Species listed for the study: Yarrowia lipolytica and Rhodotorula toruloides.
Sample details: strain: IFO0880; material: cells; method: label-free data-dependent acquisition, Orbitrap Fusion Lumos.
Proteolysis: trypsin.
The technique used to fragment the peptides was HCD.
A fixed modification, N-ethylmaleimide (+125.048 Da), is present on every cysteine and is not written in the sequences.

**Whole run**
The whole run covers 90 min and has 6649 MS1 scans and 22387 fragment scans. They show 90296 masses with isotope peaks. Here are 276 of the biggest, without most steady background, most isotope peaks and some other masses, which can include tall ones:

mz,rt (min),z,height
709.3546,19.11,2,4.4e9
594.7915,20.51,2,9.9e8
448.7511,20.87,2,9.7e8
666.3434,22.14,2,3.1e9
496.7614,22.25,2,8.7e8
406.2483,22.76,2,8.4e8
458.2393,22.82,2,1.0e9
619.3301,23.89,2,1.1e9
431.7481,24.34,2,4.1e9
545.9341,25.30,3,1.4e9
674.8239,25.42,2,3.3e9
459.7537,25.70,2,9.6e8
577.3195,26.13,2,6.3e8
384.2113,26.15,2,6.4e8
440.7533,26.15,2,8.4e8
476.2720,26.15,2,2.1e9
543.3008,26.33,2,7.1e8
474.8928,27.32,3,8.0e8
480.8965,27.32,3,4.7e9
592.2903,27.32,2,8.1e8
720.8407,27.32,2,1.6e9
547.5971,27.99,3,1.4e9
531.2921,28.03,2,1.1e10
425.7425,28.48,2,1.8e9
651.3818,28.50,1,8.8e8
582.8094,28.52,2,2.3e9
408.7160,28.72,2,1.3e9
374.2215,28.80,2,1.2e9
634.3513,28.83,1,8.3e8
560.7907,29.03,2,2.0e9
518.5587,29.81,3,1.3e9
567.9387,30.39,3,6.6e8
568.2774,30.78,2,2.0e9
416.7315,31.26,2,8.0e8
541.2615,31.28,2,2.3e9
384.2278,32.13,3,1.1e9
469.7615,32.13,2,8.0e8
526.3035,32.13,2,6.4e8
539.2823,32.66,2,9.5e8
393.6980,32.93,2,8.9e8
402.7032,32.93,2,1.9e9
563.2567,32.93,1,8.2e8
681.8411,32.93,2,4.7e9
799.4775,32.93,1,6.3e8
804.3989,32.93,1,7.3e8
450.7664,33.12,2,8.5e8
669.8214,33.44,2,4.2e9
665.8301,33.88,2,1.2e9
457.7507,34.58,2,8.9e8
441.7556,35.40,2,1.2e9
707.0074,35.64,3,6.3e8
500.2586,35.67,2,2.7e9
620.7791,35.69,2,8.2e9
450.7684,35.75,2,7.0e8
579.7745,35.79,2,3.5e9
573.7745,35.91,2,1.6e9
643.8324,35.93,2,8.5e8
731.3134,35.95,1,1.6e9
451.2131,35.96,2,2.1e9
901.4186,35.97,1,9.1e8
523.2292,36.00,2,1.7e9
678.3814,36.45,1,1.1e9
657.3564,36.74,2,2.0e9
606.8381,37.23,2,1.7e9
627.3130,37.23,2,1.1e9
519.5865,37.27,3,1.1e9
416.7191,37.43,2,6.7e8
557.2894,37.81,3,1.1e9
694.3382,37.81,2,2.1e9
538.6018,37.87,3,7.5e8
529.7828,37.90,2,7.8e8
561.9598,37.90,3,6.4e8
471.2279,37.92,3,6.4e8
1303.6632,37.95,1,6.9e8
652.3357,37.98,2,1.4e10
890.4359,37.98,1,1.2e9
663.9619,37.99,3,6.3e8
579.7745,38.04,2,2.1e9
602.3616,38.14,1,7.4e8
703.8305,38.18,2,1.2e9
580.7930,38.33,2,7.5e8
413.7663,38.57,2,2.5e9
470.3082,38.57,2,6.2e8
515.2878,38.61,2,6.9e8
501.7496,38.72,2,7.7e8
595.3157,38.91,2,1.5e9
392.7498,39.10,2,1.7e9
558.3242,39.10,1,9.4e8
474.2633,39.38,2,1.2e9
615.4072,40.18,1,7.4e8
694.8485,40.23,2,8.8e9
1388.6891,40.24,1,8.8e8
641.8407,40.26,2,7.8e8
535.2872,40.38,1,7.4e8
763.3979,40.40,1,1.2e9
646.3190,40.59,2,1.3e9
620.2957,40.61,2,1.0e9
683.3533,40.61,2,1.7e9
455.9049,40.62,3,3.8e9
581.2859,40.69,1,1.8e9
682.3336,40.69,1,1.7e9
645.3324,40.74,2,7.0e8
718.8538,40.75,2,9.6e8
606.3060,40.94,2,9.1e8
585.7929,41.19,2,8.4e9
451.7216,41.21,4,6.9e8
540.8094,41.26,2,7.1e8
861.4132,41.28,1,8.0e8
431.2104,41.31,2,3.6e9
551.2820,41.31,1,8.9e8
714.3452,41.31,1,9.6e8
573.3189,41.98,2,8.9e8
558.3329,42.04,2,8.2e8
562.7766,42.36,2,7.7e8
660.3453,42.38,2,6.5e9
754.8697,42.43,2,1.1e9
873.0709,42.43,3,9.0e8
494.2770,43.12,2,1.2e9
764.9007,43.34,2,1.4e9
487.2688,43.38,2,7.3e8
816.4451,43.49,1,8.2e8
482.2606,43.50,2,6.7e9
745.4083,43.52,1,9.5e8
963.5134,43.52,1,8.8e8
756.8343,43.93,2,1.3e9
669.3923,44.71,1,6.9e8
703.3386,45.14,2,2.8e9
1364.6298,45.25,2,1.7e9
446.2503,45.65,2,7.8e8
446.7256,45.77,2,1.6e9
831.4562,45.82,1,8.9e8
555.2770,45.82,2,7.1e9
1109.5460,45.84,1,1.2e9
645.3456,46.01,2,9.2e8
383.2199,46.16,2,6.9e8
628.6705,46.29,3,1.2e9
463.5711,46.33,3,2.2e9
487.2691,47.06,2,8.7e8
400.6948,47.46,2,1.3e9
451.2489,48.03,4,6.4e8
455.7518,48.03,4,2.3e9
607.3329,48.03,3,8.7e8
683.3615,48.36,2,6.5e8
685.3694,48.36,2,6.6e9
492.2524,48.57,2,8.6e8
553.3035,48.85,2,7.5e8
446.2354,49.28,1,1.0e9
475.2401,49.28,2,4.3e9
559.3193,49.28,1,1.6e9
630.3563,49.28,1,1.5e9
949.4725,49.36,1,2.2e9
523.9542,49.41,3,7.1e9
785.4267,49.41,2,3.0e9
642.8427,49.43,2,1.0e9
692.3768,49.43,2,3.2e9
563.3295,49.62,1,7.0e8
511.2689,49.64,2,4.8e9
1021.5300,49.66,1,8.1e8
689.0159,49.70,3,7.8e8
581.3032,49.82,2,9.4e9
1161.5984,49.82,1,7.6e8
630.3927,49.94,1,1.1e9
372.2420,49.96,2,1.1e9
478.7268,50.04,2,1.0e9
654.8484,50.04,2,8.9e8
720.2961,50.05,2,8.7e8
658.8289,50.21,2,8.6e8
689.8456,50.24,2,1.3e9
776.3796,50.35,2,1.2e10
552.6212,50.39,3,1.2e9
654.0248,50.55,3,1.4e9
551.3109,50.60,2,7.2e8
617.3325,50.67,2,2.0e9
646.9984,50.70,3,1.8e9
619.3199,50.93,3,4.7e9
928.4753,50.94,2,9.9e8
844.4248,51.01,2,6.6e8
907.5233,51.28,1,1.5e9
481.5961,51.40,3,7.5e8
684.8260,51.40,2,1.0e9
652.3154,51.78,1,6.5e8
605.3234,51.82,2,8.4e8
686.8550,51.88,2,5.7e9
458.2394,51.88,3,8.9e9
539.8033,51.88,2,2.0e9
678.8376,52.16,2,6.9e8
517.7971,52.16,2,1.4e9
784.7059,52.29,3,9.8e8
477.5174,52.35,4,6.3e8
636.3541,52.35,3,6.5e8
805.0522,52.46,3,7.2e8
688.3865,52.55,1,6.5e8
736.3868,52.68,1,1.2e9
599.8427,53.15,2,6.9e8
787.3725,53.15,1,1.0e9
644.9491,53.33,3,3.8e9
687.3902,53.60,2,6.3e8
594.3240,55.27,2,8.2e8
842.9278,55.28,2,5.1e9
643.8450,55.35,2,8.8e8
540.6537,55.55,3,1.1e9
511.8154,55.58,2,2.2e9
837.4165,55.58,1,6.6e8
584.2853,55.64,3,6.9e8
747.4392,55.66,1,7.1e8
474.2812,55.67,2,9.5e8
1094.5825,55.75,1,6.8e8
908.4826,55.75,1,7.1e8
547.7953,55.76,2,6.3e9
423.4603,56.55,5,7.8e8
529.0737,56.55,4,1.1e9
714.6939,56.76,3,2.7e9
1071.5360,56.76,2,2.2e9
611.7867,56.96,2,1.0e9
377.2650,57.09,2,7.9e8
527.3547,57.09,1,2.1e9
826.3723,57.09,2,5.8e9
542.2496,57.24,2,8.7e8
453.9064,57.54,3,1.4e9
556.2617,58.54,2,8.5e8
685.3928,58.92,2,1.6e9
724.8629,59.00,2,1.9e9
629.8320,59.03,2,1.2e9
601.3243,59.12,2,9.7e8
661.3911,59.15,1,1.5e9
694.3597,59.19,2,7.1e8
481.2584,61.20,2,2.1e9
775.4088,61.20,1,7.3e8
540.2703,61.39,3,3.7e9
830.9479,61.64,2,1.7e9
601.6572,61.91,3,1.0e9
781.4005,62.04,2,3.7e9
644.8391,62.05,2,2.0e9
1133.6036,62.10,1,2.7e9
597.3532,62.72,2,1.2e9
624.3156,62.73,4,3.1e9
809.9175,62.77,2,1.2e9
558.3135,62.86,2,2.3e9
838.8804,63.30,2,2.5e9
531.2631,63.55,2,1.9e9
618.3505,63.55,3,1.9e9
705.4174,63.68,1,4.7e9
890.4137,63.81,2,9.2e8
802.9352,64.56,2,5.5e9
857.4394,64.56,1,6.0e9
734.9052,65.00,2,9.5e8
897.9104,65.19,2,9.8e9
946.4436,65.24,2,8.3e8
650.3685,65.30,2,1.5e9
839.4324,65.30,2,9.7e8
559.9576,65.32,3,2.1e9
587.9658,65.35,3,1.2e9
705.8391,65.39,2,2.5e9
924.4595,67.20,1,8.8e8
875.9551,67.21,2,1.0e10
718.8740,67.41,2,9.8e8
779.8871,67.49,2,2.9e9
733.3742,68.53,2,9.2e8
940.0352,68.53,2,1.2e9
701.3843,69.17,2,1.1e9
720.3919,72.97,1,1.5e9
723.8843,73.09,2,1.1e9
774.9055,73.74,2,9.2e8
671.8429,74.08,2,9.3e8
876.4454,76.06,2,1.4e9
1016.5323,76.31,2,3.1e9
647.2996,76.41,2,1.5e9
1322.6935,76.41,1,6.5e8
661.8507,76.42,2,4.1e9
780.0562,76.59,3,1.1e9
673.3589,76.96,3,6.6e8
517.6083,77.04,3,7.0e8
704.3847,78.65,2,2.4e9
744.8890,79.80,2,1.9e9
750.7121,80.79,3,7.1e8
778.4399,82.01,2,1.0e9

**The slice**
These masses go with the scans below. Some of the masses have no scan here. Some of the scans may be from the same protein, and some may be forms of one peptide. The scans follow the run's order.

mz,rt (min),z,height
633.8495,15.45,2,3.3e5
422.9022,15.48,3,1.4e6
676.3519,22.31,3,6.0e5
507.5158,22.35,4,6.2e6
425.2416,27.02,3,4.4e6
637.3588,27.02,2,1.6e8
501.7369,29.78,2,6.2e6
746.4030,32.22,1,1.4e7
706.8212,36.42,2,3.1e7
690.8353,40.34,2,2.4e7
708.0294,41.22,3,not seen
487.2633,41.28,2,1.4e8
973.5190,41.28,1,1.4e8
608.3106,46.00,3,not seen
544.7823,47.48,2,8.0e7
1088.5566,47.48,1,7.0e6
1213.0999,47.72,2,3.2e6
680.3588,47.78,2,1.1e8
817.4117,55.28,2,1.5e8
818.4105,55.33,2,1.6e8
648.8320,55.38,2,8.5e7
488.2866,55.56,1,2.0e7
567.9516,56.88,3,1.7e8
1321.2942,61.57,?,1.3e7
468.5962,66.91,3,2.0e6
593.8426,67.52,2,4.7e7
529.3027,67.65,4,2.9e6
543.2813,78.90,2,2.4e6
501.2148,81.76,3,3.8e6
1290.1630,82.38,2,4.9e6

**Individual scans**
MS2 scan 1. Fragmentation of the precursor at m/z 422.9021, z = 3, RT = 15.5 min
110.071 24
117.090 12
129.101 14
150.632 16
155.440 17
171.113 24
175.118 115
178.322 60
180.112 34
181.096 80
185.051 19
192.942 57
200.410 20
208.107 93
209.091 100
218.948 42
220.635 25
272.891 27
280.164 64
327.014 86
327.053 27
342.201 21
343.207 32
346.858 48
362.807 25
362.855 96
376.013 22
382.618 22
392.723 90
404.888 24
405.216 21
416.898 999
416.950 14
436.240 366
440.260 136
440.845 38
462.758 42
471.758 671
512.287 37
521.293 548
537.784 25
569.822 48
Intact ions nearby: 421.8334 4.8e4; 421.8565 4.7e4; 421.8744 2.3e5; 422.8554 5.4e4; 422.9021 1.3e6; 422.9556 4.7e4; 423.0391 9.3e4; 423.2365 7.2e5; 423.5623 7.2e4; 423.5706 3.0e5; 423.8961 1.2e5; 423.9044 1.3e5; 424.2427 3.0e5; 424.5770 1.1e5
Putative IDs:
1) QPVASTSRPPAR (prob. 99%)
From: Uncharacterized protein (FGENESH: predicted gene_15.213, A0A0K3CUV2)
Annotated peaks: 171.113 (VA internal), 175.118 (y_1), 208.107 (b_2-H2O), 209.091 (b_2-NH3), 220.635 (y_4++), 342.201 (y_6++), 343.207 (y_3), 392.723 (y_7++), 405.216 (b_8-H2O++), 416.898 (prec-H2O+++), 436.240 (y_8++), 440.260 (y_4), 471.758 (y_9++), 512.287 (y_10-H2O++), 521.293 (y_10++), 537.784 (b_11-H2O++), 569.822 (y_11++)

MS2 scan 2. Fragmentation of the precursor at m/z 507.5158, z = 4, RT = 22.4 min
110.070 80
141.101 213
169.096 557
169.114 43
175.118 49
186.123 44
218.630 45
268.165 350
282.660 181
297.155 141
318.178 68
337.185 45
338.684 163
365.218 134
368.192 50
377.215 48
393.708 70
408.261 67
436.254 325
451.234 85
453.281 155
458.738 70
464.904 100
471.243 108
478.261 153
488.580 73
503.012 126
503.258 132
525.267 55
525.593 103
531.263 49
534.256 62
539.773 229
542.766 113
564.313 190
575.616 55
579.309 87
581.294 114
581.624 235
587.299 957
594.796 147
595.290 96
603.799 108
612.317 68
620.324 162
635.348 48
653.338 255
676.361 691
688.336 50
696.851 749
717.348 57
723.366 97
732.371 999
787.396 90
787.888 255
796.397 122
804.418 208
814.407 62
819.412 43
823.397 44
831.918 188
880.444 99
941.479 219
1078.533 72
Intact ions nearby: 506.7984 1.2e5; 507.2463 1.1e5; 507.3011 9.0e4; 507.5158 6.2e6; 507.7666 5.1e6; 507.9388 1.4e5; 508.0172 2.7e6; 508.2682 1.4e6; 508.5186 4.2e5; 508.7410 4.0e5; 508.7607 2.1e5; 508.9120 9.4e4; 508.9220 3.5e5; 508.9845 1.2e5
Putative IDs:
1) PAVPAQASVQHHQPTTTTR (prob. 99%)
From: Proteophosphoglycan ppg4 (FGENESH: predicted gene_3.52, A0A0K3CB23)
Annotated peaks: 110.070 (imm. H), 141.101 (a_2), 169.096 (b_2), 175.118 (y_1), 268.165 (b_3), 297.155 (PAQ internal), 338.684 (y_6++), 365.218 (b_4), 368.192 (PAQA internal), 377.215 (y_3), 393.708 (y_7-H2O++), 408.261 (a_5), 436.254 (b_5), 451.234 (b_13+++), 464.904 (y_12+++), 471.243 (y_8++), 478.261 (y_4), 488.580 (y_13+++), 503.012 (prec-H2O++++), 503.258 (prec-NH3++++), 531.263 (y_14+++), 539.773 (y_9++), 564.313 (b_6), 579.309 (y_5), 587.299 (y_16+++), 594.796 (y_10-H2O++), 595.290 (y_10-NH3++), 603.799 (y_10++), 612.317 (b_12++), 620.324 (y_17+++), 635.348 (b_7), 653.338 (y_11++), 676.361 (y_6), 688.336 (y_12-NH3++), 696.851 (y_12++), 723.366 (y_13-H2O++), 732.371 (y_13++), 787.396 (y_7-NH3), 787.888 (y_14-NH3++), 796.397 (y_14++), 804.418 (y_7), 823.397 (y_15-NH3++), 831.918 (y_15++), 880.444 (y_16++), 941.479 (y_8), 1078.533 (y_9)

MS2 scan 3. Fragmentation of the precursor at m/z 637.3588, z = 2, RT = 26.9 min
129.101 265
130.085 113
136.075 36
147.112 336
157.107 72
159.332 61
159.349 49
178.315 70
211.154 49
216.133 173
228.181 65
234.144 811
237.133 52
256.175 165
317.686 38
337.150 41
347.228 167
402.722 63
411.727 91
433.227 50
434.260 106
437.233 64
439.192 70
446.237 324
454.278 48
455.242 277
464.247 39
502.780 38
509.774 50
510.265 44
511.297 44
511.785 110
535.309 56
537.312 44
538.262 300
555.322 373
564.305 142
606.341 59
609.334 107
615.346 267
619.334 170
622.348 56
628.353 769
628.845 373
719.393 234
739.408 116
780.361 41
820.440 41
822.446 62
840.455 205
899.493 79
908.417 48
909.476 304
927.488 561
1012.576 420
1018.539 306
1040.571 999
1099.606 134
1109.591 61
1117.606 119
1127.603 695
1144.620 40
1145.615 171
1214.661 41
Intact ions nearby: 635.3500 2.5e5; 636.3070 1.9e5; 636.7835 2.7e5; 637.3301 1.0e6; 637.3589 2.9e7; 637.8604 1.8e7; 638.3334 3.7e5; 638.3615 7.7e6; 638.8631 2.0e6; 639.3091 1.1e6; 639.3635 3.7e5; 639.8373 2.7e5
Putative IDs:
1) RVPTTPSTSLSK (prob. 99%)
From: Casein kinase II subunit beta (AAT19DRAFT_9920, A0A2T0A1E3)
Annotated peaks: 129.101 (y_1-H2O), 130.085 (y_1-NH3), 147.112 (y_1), 216.133 (y_2-H2O), 228.181 (a_2), 234.144 (y_2), 256.175 (b_2), 317.686 (b_6-H2O++), 347.228 (y_3), 411.727 (b_8-H2O++), 434.260 (y_4), 454.278 (b_4), 455.242 (b_9-H2O++), 464.247 (b_9++), 509.774 (y_10++), 511.785 (b_10-H2O++), 535.309 (y_5), 537.312 (b_5-H2O), 555.322 (b_5), 564.305 (b_11++), 628.353 (prec-H2O++), 628.845 (prec-NH3++), 719.393 (y_7), 739.408 (b_7), 820.440 (y_8), 822.446 (b_8-H2O), 840.455 (b_8), 899.493 (a_9), 909.476 (b_9-H2O), 927.488 (b_9), 1012.576 (a_10), 1018.539 (y_10), 1040.571 (b_10), 1099.606 (y_11-H2O), 1109.591 (b_11-H2O), 1117.606 (y_11), 1127.603 (b_11)

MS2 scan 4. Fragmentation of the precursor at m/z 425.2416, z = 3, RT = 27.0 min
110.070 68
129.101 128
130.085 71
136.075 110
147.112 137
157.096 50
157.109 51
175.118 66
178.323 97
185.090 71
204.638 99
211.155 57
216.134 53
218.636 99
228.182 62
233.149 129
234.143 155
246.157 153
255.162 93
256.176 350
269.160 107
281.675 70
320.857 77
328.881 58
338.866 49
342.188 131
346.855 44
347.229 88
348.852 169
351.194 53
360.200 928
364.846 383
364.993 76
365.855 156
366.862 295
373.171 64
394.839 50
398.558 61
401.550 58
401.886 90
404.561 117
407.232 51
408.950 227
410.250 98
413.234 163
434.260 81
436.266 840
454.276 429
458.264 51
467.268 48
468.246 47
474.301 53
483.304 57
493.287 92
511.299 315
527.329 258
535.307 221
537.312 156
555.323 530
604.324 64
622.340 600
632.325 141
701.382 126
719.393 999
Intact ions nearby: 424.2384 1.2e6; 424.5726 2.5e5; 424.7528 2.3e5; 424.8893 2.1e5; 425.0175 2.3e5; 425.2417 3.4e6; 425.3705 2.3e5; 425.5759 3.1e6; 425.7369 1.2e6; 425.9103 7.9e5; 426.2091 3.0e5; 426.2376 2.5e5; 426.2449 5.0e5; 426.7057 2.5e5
Same neutral mass as scan 3, at another charge and at about the same time. Recurring here: scan 3's b_4, b_5, y_1, y_2, y_3, y_4, y_5 and y_7.
Putative IDs:
1) RVPTTPSTSLSK (prob. 99%)
From: Casein kinase II subunit beta (AAT19DRAFT_9920, A0A2T0A1E3)
Annotated peaks: 129.101 (y_1-H2O), 130.085 (y_1-NH3), 147.112 (y_1), 157.096 (PS-CO internal), 185.090 (PS internal), 216.134 (y_2-H2O), 218.636 (b_4-H2O++), 228.182 (a_2), 234.143 (y_2), 256.176 (b_2), 269.160 (b_5-H2O++), 347.229 (y_3), 351.194 (y_7-H2O++), 360.200 (y_7++), 373.171 (PSTS internal), 434.260 (y_4), 436.266 (b_4-H2O), 454.276 (b_4), 527.329 (a_5), 535.307 (y_5), 537.312 (b_5-H2O), 555.323 (b_5), 604.324 (y_6-H2O), 622.340 (y_6), 701.382 (y_7-H2O), 719.393 (y_7)

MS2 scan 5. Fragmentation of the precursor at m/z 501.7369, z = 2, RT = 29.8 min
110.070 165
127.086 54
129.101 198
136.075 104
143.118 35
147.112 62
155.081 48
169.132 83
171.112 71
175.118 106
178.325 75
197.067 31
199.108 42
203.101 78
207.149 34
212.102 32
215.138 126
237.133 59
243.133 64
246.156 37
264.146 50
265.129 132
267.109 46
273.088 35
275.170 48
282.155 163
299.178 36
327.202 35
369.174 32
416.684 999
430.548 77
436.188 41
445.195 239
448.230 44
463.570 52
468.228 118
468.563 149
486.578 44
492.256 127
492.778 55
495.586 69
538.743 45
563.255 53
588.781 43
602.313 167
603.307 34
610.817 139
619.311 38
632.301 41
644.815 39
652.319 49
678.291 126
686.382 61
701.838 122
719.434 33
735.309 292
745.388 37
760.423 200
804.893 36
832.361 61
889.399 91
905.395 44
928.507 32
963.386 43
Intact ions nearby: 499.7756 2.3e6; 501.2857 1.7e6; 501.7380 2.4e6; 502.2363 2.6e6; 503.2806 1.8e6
Putative IDs:
1) LGPGN[Deamidated]DMAAR (prob. 99%)
From: 1-(5-phosphoribosyl)-5-[(5-phosphoribosylamino)methylideneamino] imidazole-4-carboxamide isomerase (FGENESH: predicted gene_17.61, A0A0K3CRL4)
Annotated peaks: 143.118 (a_2), 171.112 (b_2), 175.118 (y_1), 212.102 (GPG internal), 246.156 (y_2), 416.684 (y_8++), 436.188 (y_9-H2O++), 445.195 (y_9++), 448.230 (y_4), 563.255 (y_5), 678.291 (y_6), 735.309 (y_7), 832.361 (y_8), 889.399 (y_9)

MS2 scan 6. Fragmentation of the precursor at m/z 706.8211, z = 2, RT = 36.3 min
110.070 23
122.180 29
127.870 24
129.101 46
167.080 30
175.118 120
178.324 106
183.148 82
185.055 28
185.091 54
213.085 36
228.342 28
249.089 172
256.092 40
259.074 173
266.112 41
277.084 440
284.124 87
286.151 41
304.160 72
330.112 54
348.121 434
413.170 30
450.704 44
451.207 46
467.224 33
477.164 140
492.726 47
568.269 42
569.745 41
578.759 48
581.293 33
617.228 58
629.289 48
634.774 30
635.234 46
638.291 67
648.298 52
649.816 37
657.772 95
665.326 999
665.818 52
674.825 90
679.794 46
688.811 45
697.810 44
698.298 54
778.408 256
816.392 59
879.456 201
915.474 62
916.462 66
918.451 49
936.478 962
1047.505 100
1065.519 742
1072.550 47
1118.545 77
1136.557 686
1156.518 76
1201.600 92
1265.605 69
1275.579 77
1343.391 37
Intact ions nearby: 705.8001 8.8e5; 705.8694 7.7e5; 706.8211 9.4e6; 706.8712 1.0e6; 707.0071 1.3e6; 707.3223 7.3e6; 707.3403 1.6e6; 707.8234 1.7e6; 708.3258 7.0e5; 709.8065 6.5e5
Putative IDs:
1) M[Oxidation]EAEGTLPTYER (prob. 99%)
From: NADH dehydrogenase [ubiquinone] 1 beta subcomplex subunit 11, mitochondrial (RHTO0S_04e09780g, A0A061AWL8)
Annotated peaks: 175.118 (y_1), 213.085 (b_2-CH4SO), 249.089 (a_2), 259.074 (b_2-H2O), 277.084 (b_2), 284.124 (b_3-CH4SO), 286.151 (y_2-H2O), 304.160 (y_2), 330.112 (b_3-H2O), 348.121 (b_3), 467.224 (y_3), 477.164 (b_4), 568.269 (y_4), 617.228 (b_6-H2O), 635.234 (b_6), 648.298 (y_5-NH3), 665.326 (y_5), 674.825 (prec-CH4SO++), 697.810 (prec-H2O++), 778.408 (y_6), 879.456 (y_7), 936.478 (y_8), 1047.505 (y_9-H2O), 1065.519 (y_9), 1118.545 (y_10-H2O), 1136.557 (y_10), 1265.605 (y_11)

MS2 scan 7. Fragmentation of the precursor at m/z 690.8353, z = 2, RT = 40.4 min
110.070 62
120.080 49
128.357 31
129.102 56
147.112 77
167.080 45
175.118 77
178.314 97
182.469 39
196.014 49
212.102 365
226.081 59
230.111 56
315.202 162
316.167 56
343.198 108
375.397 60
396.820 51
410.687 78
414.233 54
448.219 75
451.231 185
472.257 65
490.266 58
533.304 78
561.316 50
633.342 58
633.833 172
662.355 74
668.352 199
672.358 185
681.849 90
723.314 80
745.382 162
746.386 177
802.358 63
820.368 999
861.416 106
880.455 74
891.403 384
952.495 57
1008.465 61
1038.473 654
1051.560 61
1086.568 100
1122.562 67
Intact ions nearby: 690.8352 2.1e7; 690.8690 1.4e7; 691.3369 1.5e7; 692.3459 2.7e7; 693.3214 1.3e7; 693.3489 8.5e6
Putative IDs:
1) ASAIFAPGSSETDK (prob. 90%)
From: F-box domain-containing protein (AAT19DRAFT_10508, A0A2S9ZYX9)
Annotated peaks: 120.080 (imm. F), 129.102 (y_1-H2O), 147.112 (y_1), 212.102 (b_3-H2O), 230.111 (b_3), 315.202 (a_4), 316.167 (FAP internal), 343.198 (b_4), 410.687 (y_8++), 472.257 (b_5-H2O), 490.266 (b_5), 723.314 (y_7), 802.358 (y_8-H2O), 820.368 (y_8), 891.403 (y_9), 1038.473 (y_10)

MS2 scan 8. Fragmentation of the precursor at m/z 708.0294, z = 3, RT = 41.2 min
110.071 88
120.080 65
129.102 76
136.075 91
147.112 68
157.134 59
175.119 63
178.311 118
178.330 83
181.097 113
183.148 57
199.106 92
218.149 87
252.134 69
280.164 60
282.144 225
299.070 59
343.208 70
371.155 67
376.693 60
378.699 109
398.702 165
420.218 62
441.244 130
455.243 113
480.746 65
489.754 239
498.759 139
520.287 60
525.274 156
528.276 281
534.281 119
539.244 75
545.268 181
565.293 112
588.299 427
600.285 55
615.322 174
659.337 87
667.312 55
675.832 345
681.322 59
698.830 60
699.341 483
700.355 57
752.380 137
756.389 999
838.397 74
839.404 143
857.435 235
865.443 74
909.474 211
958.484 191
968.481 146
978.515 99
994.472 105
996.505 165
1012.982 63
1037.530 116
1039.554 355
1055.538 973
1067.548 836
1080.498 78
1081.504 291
Putative IDs:
1) SSVRDPGPLSAPTTPAPSADAK (prob. 99%)
From: Uncharacterized protein (FGENESH: predicted gene_13.222, A0A0K3CTI7)
Annotated peaks: 129.102 (y_1-H2O), 147.112 (y_1), 181.097 (PT-H2O internal), 199.106 (PT internal), 218.149 (y_2), 252.134 (PGP internal), 343.208 (SVR internal), 371.155 (PSAD internal), 378.699 (y_8++), 398.702 (b_8++), 420.218 (y_9-H2O++), 455.243 (b_9++), 489.754 (b_10-H2O++), 498.759 (b_10++), 525.274 (b_11-H2O++), 528.276 (y_11++), 534.281 (b_11++), 539.244 (PAPSAD internal), 545.268 (b_5), 588.299 (y_6), 659.337 (y_7), 699.341 (b_7), 756.389 (y_8), 857.435 (y_9), 909.474 (b_9), 958.484 (y_10), 996.505 (b_10), 1037.530 (y_11-H2O), 1039.554 (a_11), 1055.538 (y_11), 1067.548 (b_11)

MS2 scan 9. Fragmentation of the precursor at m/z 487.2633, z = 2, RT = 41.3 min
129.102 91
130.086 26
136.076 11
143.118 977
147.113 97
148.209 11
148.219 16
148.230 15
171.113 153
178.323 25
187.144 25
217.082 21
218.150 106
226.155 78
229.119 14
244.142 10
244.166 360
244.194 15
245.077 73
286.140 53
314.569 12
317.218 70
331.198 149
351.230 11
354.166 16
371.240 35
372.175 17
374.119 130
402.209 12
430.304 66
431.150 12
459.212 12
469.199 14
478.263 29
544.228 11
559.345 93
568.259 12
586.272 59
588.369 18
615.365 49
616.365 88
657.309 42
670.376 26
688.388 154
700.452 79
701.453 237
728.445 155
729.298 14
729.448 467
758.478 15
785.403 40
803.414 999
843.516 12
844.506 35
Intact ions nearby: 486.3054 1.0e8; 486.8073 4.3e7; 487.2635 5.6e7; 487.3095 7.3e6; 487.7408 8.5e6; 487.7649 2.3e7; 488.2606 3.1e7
Putative IDs:
1) GIDEELVAK (prob. 99%)
From: 1-(5-phosphoribosyl)-5-[(5-phosphoribosylamino)methylideneamino] imidazole-4-carboxamide isomerase (FGENESH: predicted gene_17.61, A0A0K3CRL4)
Annotated peaks: 129.102 (y_1-H2O), 130.086 (y_1-NH3), 143.118 (a_2), 147.113 (y_1), 171.113 (b_2), 217.082 (DE-CO internal), 218.150 (y_2), 229.119 (ID internal), 245.077 (DE internal), 286.140 (b_3), 317.218 (y_3), 354.166 (EEL-H2O internal), 372.175 (EEL internal), 374.119 (DEE internal), 402.209 (y_7++), 430.304 (y_4), 478.263 (prec-H2O++), 544.228 (b_5), 559.345 (y_5), 657.309 (b_6), 670.376 (y_6-H2O), 688.388 (y_6), 785.403 (y_7-H2O), 803.414 (y_7)

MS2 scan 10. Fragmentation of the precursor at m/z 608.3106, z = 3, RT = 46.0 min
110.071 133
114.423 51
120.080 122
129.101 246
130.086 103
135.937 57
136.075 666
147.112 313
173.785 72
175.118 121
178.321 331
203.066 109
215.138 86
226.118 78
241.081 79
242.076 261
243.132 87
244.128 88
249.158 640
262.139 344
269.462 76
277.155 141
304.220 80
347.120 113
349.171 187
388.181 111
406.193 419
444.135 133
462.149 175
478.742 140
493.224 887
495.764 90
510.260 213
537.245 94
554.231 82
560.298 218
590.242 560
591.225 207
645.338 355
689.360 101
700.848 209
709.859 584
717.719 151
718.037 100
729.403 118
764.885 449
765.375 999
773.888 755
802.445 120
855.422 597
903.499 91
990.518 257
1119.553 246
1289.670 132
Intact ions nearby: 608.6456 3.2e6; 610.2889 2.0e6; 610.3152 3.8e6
Putative IDs:
1) LYQEGLESTLEQERK (prob. 99%)
From: BY PROTMAP: gi|342319027|gb|EGU10979.1| Other/SCY1 protein kinase [Rhodotorula glutinis ATCC 204091] (FGENESH: predicted gene_14.87, A0A0K3CTW3)
Annotated peaks: 129.101 (y_1-H2O), 130.086 (y_1-NH3), 136.075 (imm. Y), 147.112 (y_1), 215.138 (TL internal), 243.132 (LE internal), 249.158 (a_2), 277.155 (b_2), 495.764 (y_8++), 645.338 (y_11++), 689.360 (y_5), 700.848 (y_12-H2O++), 709.859 (y_12++), 764.885 (y_13-H2O++), 765.375 (y_13-NH3++), 773.888 (y_13++), 802.445 (y_6), 855.422 (y_14++), 990.518 (y_8), 1289.670 (y_11)

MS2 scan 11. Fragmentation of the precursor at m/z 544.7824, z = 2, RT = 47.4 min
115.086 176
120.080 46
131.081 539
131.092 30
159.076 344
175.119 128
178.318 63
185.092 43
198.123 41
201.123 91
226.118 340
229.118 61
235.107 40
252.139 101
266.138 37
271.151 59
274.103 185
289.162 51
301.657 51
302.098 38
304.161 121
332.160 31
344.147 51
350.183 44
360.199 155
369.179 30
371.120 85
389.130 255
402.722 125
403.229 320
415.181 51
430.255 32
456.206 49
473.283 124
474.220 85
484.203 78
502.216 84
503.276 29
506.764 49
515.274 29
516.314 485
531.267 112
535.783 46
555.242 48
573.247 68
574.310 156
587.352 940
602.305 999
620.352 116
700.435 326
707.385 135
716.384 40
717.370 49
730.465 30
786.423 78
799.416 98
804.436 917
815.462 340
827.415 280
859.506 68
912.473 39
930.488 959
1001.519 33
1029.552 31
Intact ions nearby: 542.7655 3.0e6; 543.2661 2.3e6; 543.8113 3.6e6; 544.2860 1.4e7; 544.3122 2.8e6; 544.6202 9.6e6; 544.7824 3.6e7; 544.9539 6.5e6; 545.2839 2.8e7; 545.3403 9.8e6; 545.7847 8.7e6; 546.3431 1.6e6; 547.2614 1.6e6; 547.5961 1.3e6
Putative IDs:
1) SADDLALVER (prob. 99%)
From: 1-(5-phosphoribosyl)-5-[(5-phosphoribosylamino)methylideneamino] imidazole-4-carboxamide isomerase (FGENESH: predicted gene_17.61, A0A0K3CRL4)
Annotated peaks: 131.081 (a_2), 159.076 (b_2), 175.119 (y_1), 201.123 (DL-CO internal), 229.118 (DL internal), 274.103 (b_3), 302.098 (ADD internal), 304.161 (y_2), 344.147 (DDL internal), 371.120 (b_4-H2O), 389.130 (b_4), 403.229 (y_3), 415.181 (ADDL internal), 474.220 (a_5), 484.203 (b_5-H2O), 502.216 (b_5), 516.314 (y_4), 535.783 (prec-H2O++), 555.242 (b_6-H2O), 573.247 (b_6), 587.352 (y_5), 700.435 (y_6), 815.462 (y_7), 912.473 (y_8-H2O), 930.488 (y_8), 1001.519 (y_9)

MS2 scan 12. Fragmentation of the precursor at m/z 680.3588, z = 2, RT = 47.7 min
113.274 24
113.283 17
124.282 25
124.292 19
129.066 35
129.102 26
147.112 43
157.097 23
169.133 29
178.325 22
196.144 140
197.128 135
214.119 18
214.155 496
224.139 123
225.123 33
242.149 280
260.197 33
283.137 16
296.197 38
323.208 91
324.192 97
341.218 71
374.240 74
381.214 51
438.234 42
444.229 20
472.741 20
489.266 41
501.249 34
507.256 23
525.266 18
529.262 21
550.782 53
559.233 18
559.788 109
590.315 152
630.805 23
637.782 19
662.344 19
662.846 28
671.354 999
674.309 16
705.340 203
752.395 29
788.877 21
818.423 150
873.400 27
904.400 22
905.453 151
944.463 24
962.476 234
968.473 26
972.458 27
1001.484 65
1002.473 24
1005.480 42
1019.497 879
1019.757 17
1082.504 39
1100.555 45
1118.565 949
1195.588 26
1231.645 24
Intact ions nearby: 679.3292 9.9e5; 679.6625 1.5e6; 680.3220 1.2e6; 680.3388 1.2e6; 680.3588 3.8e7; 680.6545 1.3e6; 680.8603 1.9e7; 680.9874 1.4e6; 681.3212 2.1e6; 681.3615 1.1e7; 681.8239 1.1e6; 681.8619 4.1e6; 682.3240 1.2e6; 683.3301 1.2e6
Putative IDs:
1) QIVGGSLDTDNLK (prob. 99%)
From: 1-(5-phosphoribosyl)-5-[(5-phosphoribosylamino)methylideneamino] imidazole-4-carboxamide isomerase (FGENESH: predicted gene_17.61, A0A0K3CRL4)
Annotated peaks: 129.102 (y_1-H2O), 147.112 (y_1), 157.097 (VG internal), 214.119 (VGG internal), 214.155 (a_2), 224.139 (b_2-H2O), 225.123 (b_2-NH3), 242.149 (b_2), 260.197 (y_2), 323.208 (b_3-H2O), 324.192 (b_3-NH3), 341.218 (b_3), 374.240 (y_3), 381.214 (b_4-NH3), 438.234 (b_5-NH3), 444.229 (y_8-H2O++), 472.741 (y_9-H2O++), 489.266 (y_4), 501.249 (y_10-H2O++), 525.266 (b_6-NH3), 550.782 (y_11-H2O++), 559.788 (y_11++), 590.315 (y_5), 671.354 (prec-H2O++), 705.340 (y_6), 752.395 (b_8-H2O), 818.423 (y_7), 905.453 (y_8), 944.463 (y_9-H2O), 962.476 (y_9), 968.473 (b_10-H2O), 1001.484 (y_10-H2O), 1002.473 (y_10-NH3), 1019.497 (y_10), 1082.504 (b_11-H2O), 1100.555 (y_11-H2O), 1118.565 (y_11), 1195.588 (b_12-H2O), 1231.645 (y_12)

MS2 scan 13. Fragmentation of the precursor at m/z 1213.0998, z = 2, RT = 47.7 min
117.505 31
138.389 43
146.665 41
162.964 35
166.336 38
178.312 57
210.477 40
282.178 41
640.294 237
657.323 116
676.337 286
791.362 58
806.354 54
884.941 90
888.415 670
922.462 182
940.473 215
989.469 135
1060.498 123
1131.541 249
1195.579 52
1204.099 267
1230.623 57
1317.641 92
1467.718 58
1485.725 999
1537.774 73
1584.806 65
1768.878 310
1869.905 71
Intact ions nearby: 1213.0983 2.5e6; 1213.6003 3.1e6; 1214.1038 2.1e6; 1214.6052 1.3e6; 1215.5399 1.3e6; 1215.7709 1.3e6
Putative IDs: unknown

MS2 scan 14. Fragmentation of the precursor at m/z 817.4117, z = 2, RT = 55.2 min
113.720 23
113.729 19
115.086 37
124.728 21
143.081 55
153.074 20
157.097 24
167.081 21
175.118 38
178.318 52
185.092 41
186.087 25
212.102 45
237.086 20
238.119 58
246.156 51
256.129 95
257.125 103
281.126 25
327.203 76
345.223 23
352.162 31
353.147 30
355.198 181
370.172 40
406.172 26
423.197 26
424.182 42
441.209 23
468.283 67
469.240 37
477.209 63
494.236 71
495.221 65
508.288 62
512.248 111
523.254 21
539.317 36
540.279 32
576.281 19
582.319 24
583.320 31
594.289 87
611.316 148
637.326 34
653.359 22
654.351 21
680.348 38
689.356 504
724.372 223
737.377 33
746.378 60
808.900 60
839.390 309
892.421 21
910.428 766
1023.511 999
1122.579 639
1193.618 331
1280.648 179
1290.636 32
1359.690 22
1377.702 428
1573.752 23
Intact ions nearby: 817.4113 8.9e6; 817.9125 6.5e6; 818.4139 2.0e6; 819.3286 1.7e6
Putative IDs:
1) AANPSAVIADSEYVAR (prob. 99%)
From: HIT-type domain-containing protein (FGENESH: predicted gene_15.209, A0A0K3CQT4)
Annotated peaks: 115.086 (a_2), 143.081 (b_2), 157.097 (PS-CO internal), 167.081 (PS-H2O internal), 175.118 (y_1), 185.092 (PS internal), 186.087 (AN internal), 212.102 (NP internal), 238.119 (PSA-H2O internal), 246.156 (y_2), 256.129 (PSA internal), 257.125 (b_3), 345.223 (y_3), 355.198 (PSAV internal), 370.172 (ANPS internal), 423.197 (b_5-H2O), 424.182 (b_5-NH3), 441.209 (b_5), 468.283 (PSAVI internal), 494.236 (b_6-H2O), 495.221 (b_6-NH3), 508.288 (y_4), 512.248 (b_6), 539.317 (PSAVIA internal), 583.320 (a_7), 594.289 (b_7-NH3), 611.316 (b_7), 637.326 (y_5), 680.348 (y_13-H2O++), 689.356 (y_13++), 737.377 (y_14-H2O++), 746.378 (y_14++), 808.900 (prec-NH3++), 839.390 (y_7), 892.421 (y_8-H2O), 910.428 (y_8), 1023.511 (y_9), 1122.579 (y_10), 1193.618 (y_11), 1280.648 (y_12), 1359.690 (y_13-H2O), 1377.702 (y_13)

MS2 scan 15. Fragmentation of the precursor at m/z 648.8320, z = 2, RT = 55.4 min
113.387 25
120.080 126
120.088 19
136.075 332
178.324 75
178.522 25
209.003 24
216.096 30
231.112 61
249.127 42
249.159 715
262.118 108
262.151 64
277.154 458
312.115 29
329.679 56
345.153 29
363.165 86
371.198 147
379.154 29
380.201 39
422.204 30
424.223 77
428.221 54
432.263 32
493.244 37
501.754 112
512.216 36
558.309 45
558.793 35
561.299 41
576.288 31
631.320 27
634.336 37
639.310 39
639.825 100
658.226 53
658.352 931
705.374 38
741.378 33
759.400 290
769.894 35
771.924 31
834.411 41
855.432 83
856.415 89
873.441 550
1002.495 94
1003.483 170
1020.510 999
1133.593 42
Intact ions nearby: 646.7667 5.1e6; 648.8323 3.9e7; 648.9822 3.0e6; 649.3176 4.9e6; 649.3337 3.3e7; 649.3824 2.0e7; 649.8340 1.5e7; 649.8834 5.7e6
Putative IDs:
1) YLFNTPEAVSR (prob. 99%)
From: ribonuclease Z (AAT19DRAFT_9446, A0A2T0A267)
Annotated peaks: 120.080 (imm. F), 136.075 (imm. Y), 216.096 (NT internal), 249.159 (a_2), 262.118 (FN internal), 262.151 (y_2), 277.154 (b_2), 329.679 (y_6++), 345.153 (FNT-H2O internal), 363.165 (FNT internal), 371.198 (y_7-H2O++), 380.201 (y_7++), 424.223 (b_3), 428.221 (y_8-H2O++), 501.754 (y_9-H2O++), 558.793 (y_10-NH3++), 561.299 (y_5), 639.310 (b_5), 639.825 (prec-H2O++), 658.352 (y_6), 759.400 (y_7), 855.432 (y_8-H2O), 856.415 (y_8-NH3), 873.441 (y_8), 1002.495 (y_9-H2O), 1003.483 (y_9-NH3), 1020.510 (y_9), 1133.593 (y_10)

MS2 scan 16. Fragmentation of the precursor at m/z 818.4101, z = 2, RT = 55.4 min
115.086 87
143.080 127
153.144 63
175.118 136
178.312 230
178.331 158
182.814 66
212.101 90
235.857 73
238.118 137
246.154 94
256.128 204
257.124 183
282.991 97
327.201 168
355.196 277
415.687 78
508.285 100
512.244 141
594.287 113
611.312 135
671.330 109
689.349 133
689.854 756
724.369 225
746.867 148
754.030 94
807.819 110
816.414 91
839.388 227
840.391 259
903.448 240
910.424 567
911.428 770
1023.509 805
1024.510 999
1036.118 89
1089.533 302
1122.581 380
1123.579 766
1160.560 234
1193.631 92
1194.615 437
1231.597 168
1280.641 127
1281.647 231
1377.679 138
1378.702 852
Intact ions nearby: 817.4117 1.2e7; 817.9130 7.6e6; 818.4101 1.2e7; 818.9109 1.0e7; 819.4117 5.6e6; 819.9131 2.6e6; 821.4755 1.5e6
Putative IDs:
1) AANPSAVIADSEYVAR selected as M+2 (prob. 90%)
From: HIT-type domain-containing protein (FGENESH: predicted gene_15.209, A0A0K3CQT4)
Annotated peaks: 115.086 (a_2), 143.080 (b_2), 175.118 (y_1), 238.118 (PSA-H2O internal), 246.154 (y_2), 256.128 (PSA internal), 257.124 (b_3), 355.196 (PSAV internal), 508.285 (y_4), 512.244 (b_6), 594.287 (b_7-NH3), 611.312 (b_7), 689.349 (y_13++), 689.854 (y_13++ isotope), 724.369 (y_6), 839.388 (y_7), 840.391 (y_7 isotope), 910.424 (y_8), 911.428 (y_8 isotope), 1023.509 (y_9), 1024.510 (y_9 isotope), 1122.581 (y_10), 1123.579 (y_10 isotope), 1193.631 (y_11), 1280.641 (y_12), 1281.647 (y_12 isotope), 1377.679 (y_13)

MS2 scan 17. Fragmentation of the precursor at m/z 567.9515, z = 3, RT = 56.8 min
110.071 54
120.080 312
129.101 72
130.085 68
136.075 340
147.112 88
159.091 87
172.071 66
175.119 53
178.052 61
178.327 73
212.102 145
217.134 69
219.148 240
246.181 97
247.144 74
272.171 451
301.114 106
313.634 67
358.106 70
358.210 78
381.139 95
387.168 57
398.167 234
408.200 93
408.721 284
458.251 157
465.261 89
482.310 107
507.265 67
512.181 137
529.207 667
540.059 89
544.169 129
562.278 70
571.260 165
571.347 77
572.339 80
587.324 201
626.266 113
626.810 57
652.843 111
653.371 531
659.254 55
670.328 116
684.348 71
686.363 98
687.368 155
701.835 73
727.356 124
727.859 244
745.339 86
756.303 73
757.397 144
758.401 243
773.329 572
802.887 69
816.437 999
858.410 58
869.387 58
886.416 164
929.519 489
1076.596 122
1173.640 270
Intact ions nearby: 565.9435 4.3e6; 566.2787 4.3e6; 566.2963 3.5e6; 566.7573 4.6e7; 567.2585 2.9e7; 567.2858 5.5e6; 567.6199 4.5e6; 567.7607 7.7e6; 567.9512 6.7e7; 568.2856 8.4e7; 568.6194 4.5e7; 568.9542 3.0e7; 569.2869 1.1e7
Putative IDs:
1) PNGEMPFLYGNHVVK (prob. 99%)
From: 60S ribosome subunit biogenesis protein NIP7 (RHTO0S_05e10902g, A0A061ATT5)
Annotated peaks: 110.071 (imm. H), 120.080 (imm. F), 129.101 (y_1-H2O), 130.085 (y_1-NH3), 136.075 (imm. Y), 147.112 (y_1), 172.071 (NG internal), 212.102 (b_2), 246.181 (y_2), 301.114 (NGE internal), 358.210 (PFL internal), 381.139 (b_4-NH3), 398.167 (b_4), 408.200 (GNHV internal), 408.721 (y_7++), 465.261 (y_8++), 482.310 (y_4), 512.181 (b_5-NH3), 529.207 (b_5), 562.278 (prec-NH3+++), 587.324 (y_10++), 626.266 (b_6), 652.843 (y_11++), 653.371 (y_6), 756.303 (b_7-NH3), 773.329 (b_7), 816.437 (y_7), 869.387 (b_8-NH3), 886.416 (b_8), 929.519 (y_8), 1076.596 (y_9), 1173.640 (y_10)

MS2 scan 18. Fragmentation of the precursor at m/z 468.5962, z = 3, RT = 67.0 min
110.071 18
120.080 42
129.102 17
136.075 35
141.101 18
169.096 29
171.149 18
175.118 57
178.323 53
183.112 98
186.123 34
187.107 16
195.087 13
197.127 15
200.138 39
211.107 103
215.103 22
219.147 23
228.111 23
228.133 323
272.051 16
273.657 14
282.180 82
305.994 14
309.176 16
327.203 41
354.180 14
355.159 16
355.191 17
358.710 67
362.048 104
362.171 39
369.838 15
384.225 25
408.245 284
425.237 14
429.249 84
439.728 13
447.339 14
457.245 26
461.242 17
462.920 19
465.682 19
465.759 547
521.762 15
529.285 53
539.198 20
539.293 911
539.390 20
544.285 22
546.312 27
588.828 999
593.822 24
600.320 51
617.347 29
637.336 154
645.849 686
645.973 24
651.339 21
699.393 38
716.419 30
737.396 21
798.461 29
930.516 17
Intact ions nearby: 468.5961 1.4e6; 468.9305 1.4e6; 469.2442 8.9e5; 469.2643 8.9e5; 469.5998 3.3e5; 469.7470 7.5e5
Putative IDs:
1) LNVFDVVAGGTRR (prob. 99%)
From: Uncharacterized protein (FGENESH: predicted gene_15.213, A0A0K3CUV2)
Annotated peaks: 120.080 (imm. F), 175.118 (y_1), 187.107 (DV-CO internal), 200.138 (a_2), 211.107 (b_2-NH3), 215.103 (DV internal), 228.133 (b_2), 273.657 (y_5++), 309.176 (y_6++), 327.203 (b_3), 358.710 (y_7++), 362.171 (VFD internal), 408.245 (y_8++), 457.245 (b_4-NH3), 461.242 (VFDV internal), 462.920 (prec-NH3+++), 465.759 (y_9++), 529.285 (y_5-NH3), 539.293 (y_10++), 546.312 (y_5), 588.828 (y_11++), 600.320 (y_6-NH3), 617.347 (y_6), 637.336 (y_12-NH3++), 645.849 (y_12++), 699.393 (y_7-NH3), 716.419 (y_7), 798.461 (y_8-NH3), 930.516 (y_9)

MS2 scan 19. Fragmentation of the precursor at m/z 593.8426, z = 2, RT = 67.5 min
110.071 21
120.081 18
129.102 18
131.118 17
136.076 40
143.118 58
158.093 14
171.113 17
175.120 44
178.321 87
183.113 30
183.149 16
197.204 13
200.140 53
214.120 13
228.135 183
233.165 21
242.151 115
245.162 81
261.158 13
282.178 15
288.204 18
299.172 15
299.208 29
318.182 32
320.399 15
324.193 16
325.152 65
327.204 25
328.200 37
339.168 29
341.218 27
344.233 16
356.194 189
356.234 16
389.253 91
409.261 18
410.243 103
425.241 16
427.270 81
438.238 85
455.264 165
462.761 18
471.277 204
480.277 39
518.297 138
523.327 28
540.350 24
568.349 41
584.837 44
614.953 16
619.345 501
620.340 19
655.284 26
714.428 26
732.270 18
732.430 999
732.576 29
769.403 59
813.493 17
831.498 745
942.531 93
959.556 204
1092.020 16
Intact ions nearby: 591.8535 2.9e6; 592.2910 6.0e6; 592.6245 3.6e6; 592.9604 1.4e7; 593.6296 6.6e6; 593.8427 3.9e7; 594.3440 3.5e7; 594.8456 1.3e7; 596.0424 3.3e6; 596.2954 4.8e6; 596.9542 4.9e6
Putative IDs:
1) GGLQVLTETLR (prob. 99%)
From: Protoporphyrinogen oxidase (FGENESH: predicted gene_18.85, A0A0K3CRD9)
Annotated peaks: 143.118 (GL-CO internal), 158.093 (y_1-NH3), 171.113 (GL internal), 175.120 (y_1), 200.140 (a_3), 228.135 (b_3), 242.151 (LQ internal), 288.204 (y_2), 299.172 (GLQ internal), 328.200 (a_4), 339.168 (b_4-NH3), 341.218 (LQV internal), 356.194 (b_4), 389.253 (y_3), 427.270 (a_5), 438.238 (b_5-NH3), 455.264 (b_5), 471.277 (y_8-H2O++), 480.277 (y_8++), 518.297 (y_4), 540.350 (a_6), 568.349 (b_6), 584.837 (prec-H2O++), 619.345 (y_5), 732.430 (y_6), 813.493 (y_7-H2O), 831.498 (y_7), 942.531 (y_8-NH3), 959.556 (y_8)

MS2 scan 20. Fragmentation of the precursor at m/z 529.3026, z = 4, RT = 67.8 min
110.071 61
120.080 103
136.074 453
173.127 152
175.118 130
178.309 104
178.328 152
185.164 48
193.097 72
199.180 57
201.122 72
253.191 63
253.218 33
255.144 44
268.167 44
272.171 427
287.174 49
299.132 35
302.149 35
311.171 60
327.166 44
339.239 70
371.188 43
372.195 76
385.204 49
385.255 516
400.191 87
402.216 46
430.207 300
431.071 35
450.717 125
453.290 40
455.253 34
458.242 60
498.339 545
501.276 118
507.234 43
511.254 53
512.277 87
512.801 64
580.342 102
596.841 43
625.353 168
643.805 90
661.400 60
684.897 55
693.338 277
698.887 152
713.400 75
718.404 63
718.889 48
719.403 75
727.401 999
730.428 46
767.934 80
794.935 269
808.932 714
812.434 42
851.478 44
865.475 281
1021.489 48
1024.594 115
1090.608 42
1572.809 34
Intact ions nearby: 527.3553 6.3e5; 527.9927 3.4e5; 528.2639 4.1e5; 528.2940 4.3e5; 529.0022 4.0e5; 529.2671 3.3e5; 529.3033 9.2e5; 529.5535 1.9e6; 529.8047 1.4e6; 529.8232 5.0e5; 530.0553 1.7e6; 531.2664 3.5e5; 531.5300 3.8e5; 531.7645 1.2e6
Putative IDs:
1) KPLPGSPPLHPAGFGYLIPR (prob. 99%)
From: Protoporphyrinogen oxidase (FGENESH: predicted gene_18.85, A0A0K3CRD9)
Annotated peaks: 110.071 (imm. H), 120.080 (imm. F), 136.074 (imm. Y), 175.118 (y_1), 255.144 (y_2-NH3), 268.167 (LPG internal), 272.171 (y_2), 339.239 (b_3), 385.255 (y_3), 430.207 (PAGFG internal), 498.339 (y_4), 512.801 (b_10++), 580.342 (b_6), 596.841 (b_12++), 625.353 (b_13++), 661.400 (y_5), 698.887 (b_14++), 718.404 (b_15-H2O++), 718.889 (b_15-NH3++), 719.403 (y_13++), 727.401 (b_15++), 767.934 (y_14++), 808.932 (b_16++), 865.475 (b_17++), 1024.594 (b_10), 1090.608 (y_10)

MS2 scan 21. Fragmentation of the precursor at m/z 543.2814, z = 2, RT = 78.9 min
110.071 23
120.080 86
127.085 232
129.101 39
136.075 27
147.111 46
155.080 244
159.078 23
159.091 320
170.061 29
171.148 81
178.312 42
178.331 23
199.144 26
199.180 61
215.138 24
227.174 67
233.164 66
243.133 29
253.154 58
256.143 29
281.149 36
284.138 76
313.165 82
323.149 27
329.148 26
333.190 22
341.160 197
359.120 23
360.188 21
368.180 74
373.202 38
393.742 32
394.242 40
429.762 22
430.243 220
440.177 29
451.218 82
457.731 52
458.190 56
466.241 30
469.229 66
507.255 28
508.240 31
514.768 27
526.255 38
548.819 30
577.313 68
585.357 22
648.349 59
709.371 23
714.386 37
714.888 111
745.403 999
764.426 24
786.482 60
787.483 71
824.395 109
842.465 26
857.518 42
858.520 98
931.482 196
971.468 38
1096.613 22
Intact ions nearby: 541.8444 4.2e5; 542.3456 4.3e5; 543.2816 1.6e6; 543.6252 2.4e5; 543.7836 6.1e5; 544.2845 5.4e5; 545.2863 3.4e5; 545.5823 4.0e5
Putative IDs:
1) GPWPAFPWK (prob. 99%)
From: MFS monocarboxylate transporter (FGENESH: predicted gene_9.60, A0A0K3CIU9)
Annotated peaks: 120.080 (imm. F), 127.085 (a_2), 129.101 (y_1-H2O), 147.111 (y_1), 155.080 (b_2), 159.091 (imm. W), 256.143 (PW-CO internal), 284.138 (PW internal), 313.165 (a_3), 323.149 (b_3-H2O), 333.190 (y_2), 341.160 (b_3), 373.202 (y_6++), 430.243 (y_3), 457.731 (y_7-NH3++), 466.241 (y_7++), 514.768 (y_8++), 577.313 (y_4), 648.349 (y_5), 745.403 (y_6), 931.482 (y_7)

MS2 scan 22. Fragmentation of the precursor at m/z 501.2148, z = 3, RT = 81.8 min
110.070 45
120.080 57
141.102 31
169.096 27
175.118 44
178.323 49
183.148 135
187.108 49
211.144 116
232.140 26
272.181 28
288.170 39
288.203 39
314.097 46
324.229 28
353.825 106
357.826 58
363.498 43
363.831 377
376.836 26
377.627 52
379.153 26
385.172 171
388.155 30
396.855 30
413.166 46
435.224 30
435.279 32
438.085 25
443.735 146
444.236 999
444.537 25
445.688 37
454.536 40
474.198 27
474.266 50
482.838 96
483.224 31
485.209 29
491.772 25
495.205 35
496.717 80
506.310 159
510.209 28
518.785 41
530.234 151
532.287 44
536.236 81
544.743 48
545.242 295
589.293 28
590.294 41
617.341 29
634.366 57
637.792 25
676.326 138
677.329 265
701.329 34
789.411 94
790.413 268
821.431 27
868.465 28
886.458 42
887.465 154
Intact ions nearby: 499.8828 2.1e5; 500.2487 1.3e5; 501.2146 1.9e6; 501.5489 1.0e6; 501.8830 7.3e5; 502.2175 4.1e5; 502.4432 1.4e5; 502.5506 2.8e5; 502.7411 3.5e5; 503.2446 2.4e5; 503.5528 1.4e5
Putative IDs: none found

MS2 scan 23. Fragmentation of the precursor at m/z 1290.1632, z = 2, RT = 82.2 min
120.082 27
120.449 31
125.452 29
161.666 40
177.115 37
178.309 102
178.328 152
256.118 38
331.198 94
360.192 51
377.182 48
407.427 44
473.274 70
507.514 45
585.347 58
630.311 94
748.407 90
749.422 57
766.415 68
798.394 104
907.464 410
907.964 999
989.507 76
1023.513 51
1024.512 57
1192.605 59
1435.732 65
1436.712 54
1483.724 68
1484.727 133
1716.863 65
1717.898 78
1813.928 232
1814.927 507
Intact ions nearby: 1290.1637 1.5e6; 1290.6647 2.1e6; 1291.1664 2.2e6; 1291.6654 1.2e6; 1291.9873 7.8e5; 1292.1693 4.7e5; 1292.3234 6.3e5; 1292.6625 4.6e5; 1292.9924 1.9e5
Putative IDs:
1) LLFQTYPPPSPFPAPQPAPSDPSK (prob. 90%)
From: Casein kinase II subunit beta (AAT19DRAFT_9920, A0A2T0A1E3)
Annotated peaks: 120.082 (imm. F), 331.198 (y_3), 377.182 (FQT internal), 585.347 (b_5-H2O), 630.311 (y_6), 748.407 (b_6-H2O), 766.415 (b_6), 798.394 (y_8), 907.464 (y_18++), 1023.513 (y_10), 1024.512 (y_10 isotope), 1435.732 (y_14), 1716.863 (y_17), 1813.928 (y_18)

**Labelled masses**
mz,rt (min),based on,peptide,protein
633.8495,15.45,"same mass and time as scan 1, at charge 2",QPVASTSRPPAR,Uncharacterized protein (A0A0K3CUV2)
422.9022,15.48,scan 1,QPVASTSRPPAR,Uncharacterized protein (A0A0K3CUV2)
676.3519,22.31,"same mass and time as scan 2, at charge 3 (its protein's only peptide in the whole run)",PAVPAQASVQHHQPTTTTR,Proteophosphoglycan ppg4 (A0A0K3CB23) (rests on one peptide)
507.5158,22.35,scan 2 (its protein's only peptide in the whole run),PAVPAQASVQHHQPTTTTR,Proteophosphoglycan ppg4 (A0A0K3CB23) (rests on one peptide)
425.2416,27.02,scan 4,RVPTTPSTSLSK,Casein kinase II subunit beta (A0A2T0A1E3)
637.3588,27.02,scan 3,RVPTTPSTSLSK,Casein kinase II subunit beta (A0A2T0A1E3)
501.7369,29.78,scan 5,LGPGN[Deamidated]DMAAR,1-(5-phosphoribosyl)-5-[(5-phosphoribosylamino)methylideneamino] imidazole-4-carboxamide isomerase (A0A0K3CRL4)
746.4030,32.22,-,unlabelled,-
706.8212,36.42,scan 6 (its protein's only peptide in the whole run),M[Oxidation]EAEGTLPTYER,"NADH dehydrogenase [ubiquinone] 1 beta subcomplex subunit 11, mitochondrial (A0A061AWL8) (rests on one peptide)"
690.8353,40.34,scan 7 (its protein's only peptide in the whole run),ASAIFAPGSSETDK,F-box domain-containing protein (A0A2S9ZYX9) (rests on one peptide)
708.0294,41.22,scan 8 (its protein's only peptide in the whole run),SSVRDPGPLSAPTTPAPSADAK,Uncharacterized protein (A0A0K3CTI7) (rests on one peptide)
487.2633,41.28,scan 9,GIDEELVAK,1-(5-phosphoribosyl)-5-[(5-phosphoribosylamino)methylideneamino] imidazole-4-carboxamide isomerase (A0A0K3CRL4)
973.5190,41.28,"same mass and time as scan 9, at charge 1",GIDEELVAK,1-(5-phosphoribosyl)-5-[(5-phosphoribosylamino)methylideneamino] imidazole-4-carboxamide isomerase (A0A0K3CRL4)
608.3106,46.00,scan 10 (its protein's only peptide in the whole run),LYQEGLESTLEQERK,BY PROTMAP: gi|342319027|gb|EGU10979.1| Other/SCY1 protein kinase [Rhodotorula glutinis ATCC 204091] (A0A0K3CTW3) (rests on one peptide)
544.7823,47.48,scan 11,SADDLALVER,1-(5-phosphoribosyl)-5-[(5-phosphoribosylamino)methylideneamino] imidazole-4-carboxamide isomerase (A0A0K3CRL4)
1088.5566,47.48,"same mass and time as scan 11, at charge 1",SADDLALVER,1-(5-phosphoribosyl)-5-[(5-phosphoribosylamino)methylideneamino] imidazole-4-carboxamide isomerase (A0A0K3CRL4)
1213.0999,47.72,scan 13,unlabelled,-
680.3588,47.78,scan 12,QIVGGSLDTDNLK,1-(5-phosphoribosyl)-5-[(5-phosphoribosylamino)methylideneamino] imidazole-4-carboxamide isomerase (A0A0K3CRL4)
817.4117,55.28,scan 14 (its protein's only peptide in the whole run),AANPSAVIADSEYVAR,HIT-type domain-containing protein (A0A0K3CQT4) (rests on one peptide)
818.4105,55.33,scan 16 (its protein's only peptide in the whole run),AANPSAVIADSEYVAR selected as M+2,HIT-type domain-containing protein (A0A0K3CQT4) (rests on one peptide)
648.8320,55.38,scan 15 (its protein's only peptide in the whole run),YLFNTPEAVSR,ribonuclease Z (A0A2T0A267) (rests on one peptide)
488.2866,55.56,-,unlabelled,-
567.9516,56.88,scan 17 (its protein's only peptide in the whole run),PNGEMPFLYGNHVVK,60S ribosome subunit biogenesis protein NIP7 (A0A061ATT5) (rests on one peptide)
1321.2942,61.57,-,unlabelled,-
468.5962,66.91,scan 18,LNVFDVVAGGTRR,Uncharacterized protein (A0A0K3CUV2)
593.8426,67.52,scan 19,GGLQVLTETLR,Protoporphyrinogen oxidase (A0A0K3CRD9)
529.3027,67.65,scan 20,KPLPGSPPLHPAGFGYLIPR,Protoporphyrinogen oxidase (A0A0K3CRD9)
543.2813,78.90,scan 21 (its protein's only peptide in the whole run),GPWPAFPWK,MFS monocarboxylate transporter (A0A0K3CIU9) (rests on one peptide)
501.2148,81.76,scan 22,unlabelled,-
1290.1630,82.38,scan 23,LLFQTYPPPSPFPAPQPAPSDPSK,Casein kinase II subunit beta (A0A2T0A1E3)

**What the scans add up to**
- Scans 1 and 18: 2 peptides of Uncharacterized protein (FGENESH: predicted gene_15.213, A0A0K3CUV2). These scans cover residues 443-454 and 496-508 of its 618 residues.
- Scans 3, 4 and 23: 2 peptides of Casein kinase II subunit beta (AAT19DRAFT_9920, A0A2T0A1E3). These scans cover residues 229-264 of its 489 residues.
- Scans 5, 9, 11 and 12: 4 peptides of 1-(5-phosphoribosyl)-5-[(5-phosphoribosylamino)methylideneamino] imidazole-4-carboxamide isomerase (FGENESH: predicted gene_17.61, A0A0K3CRL4). These scans cover residues 18-30, 59-68, 185-193 and 210-219 of its 256 residues.
- Scans 19 and 20: 2 peptides of Protoporphyrinogen oxidase (FGENESH: predicted gene_18.85, A0A0K3CRD9). These scans cover residues 319-329 and 402-421 of its 597 residues.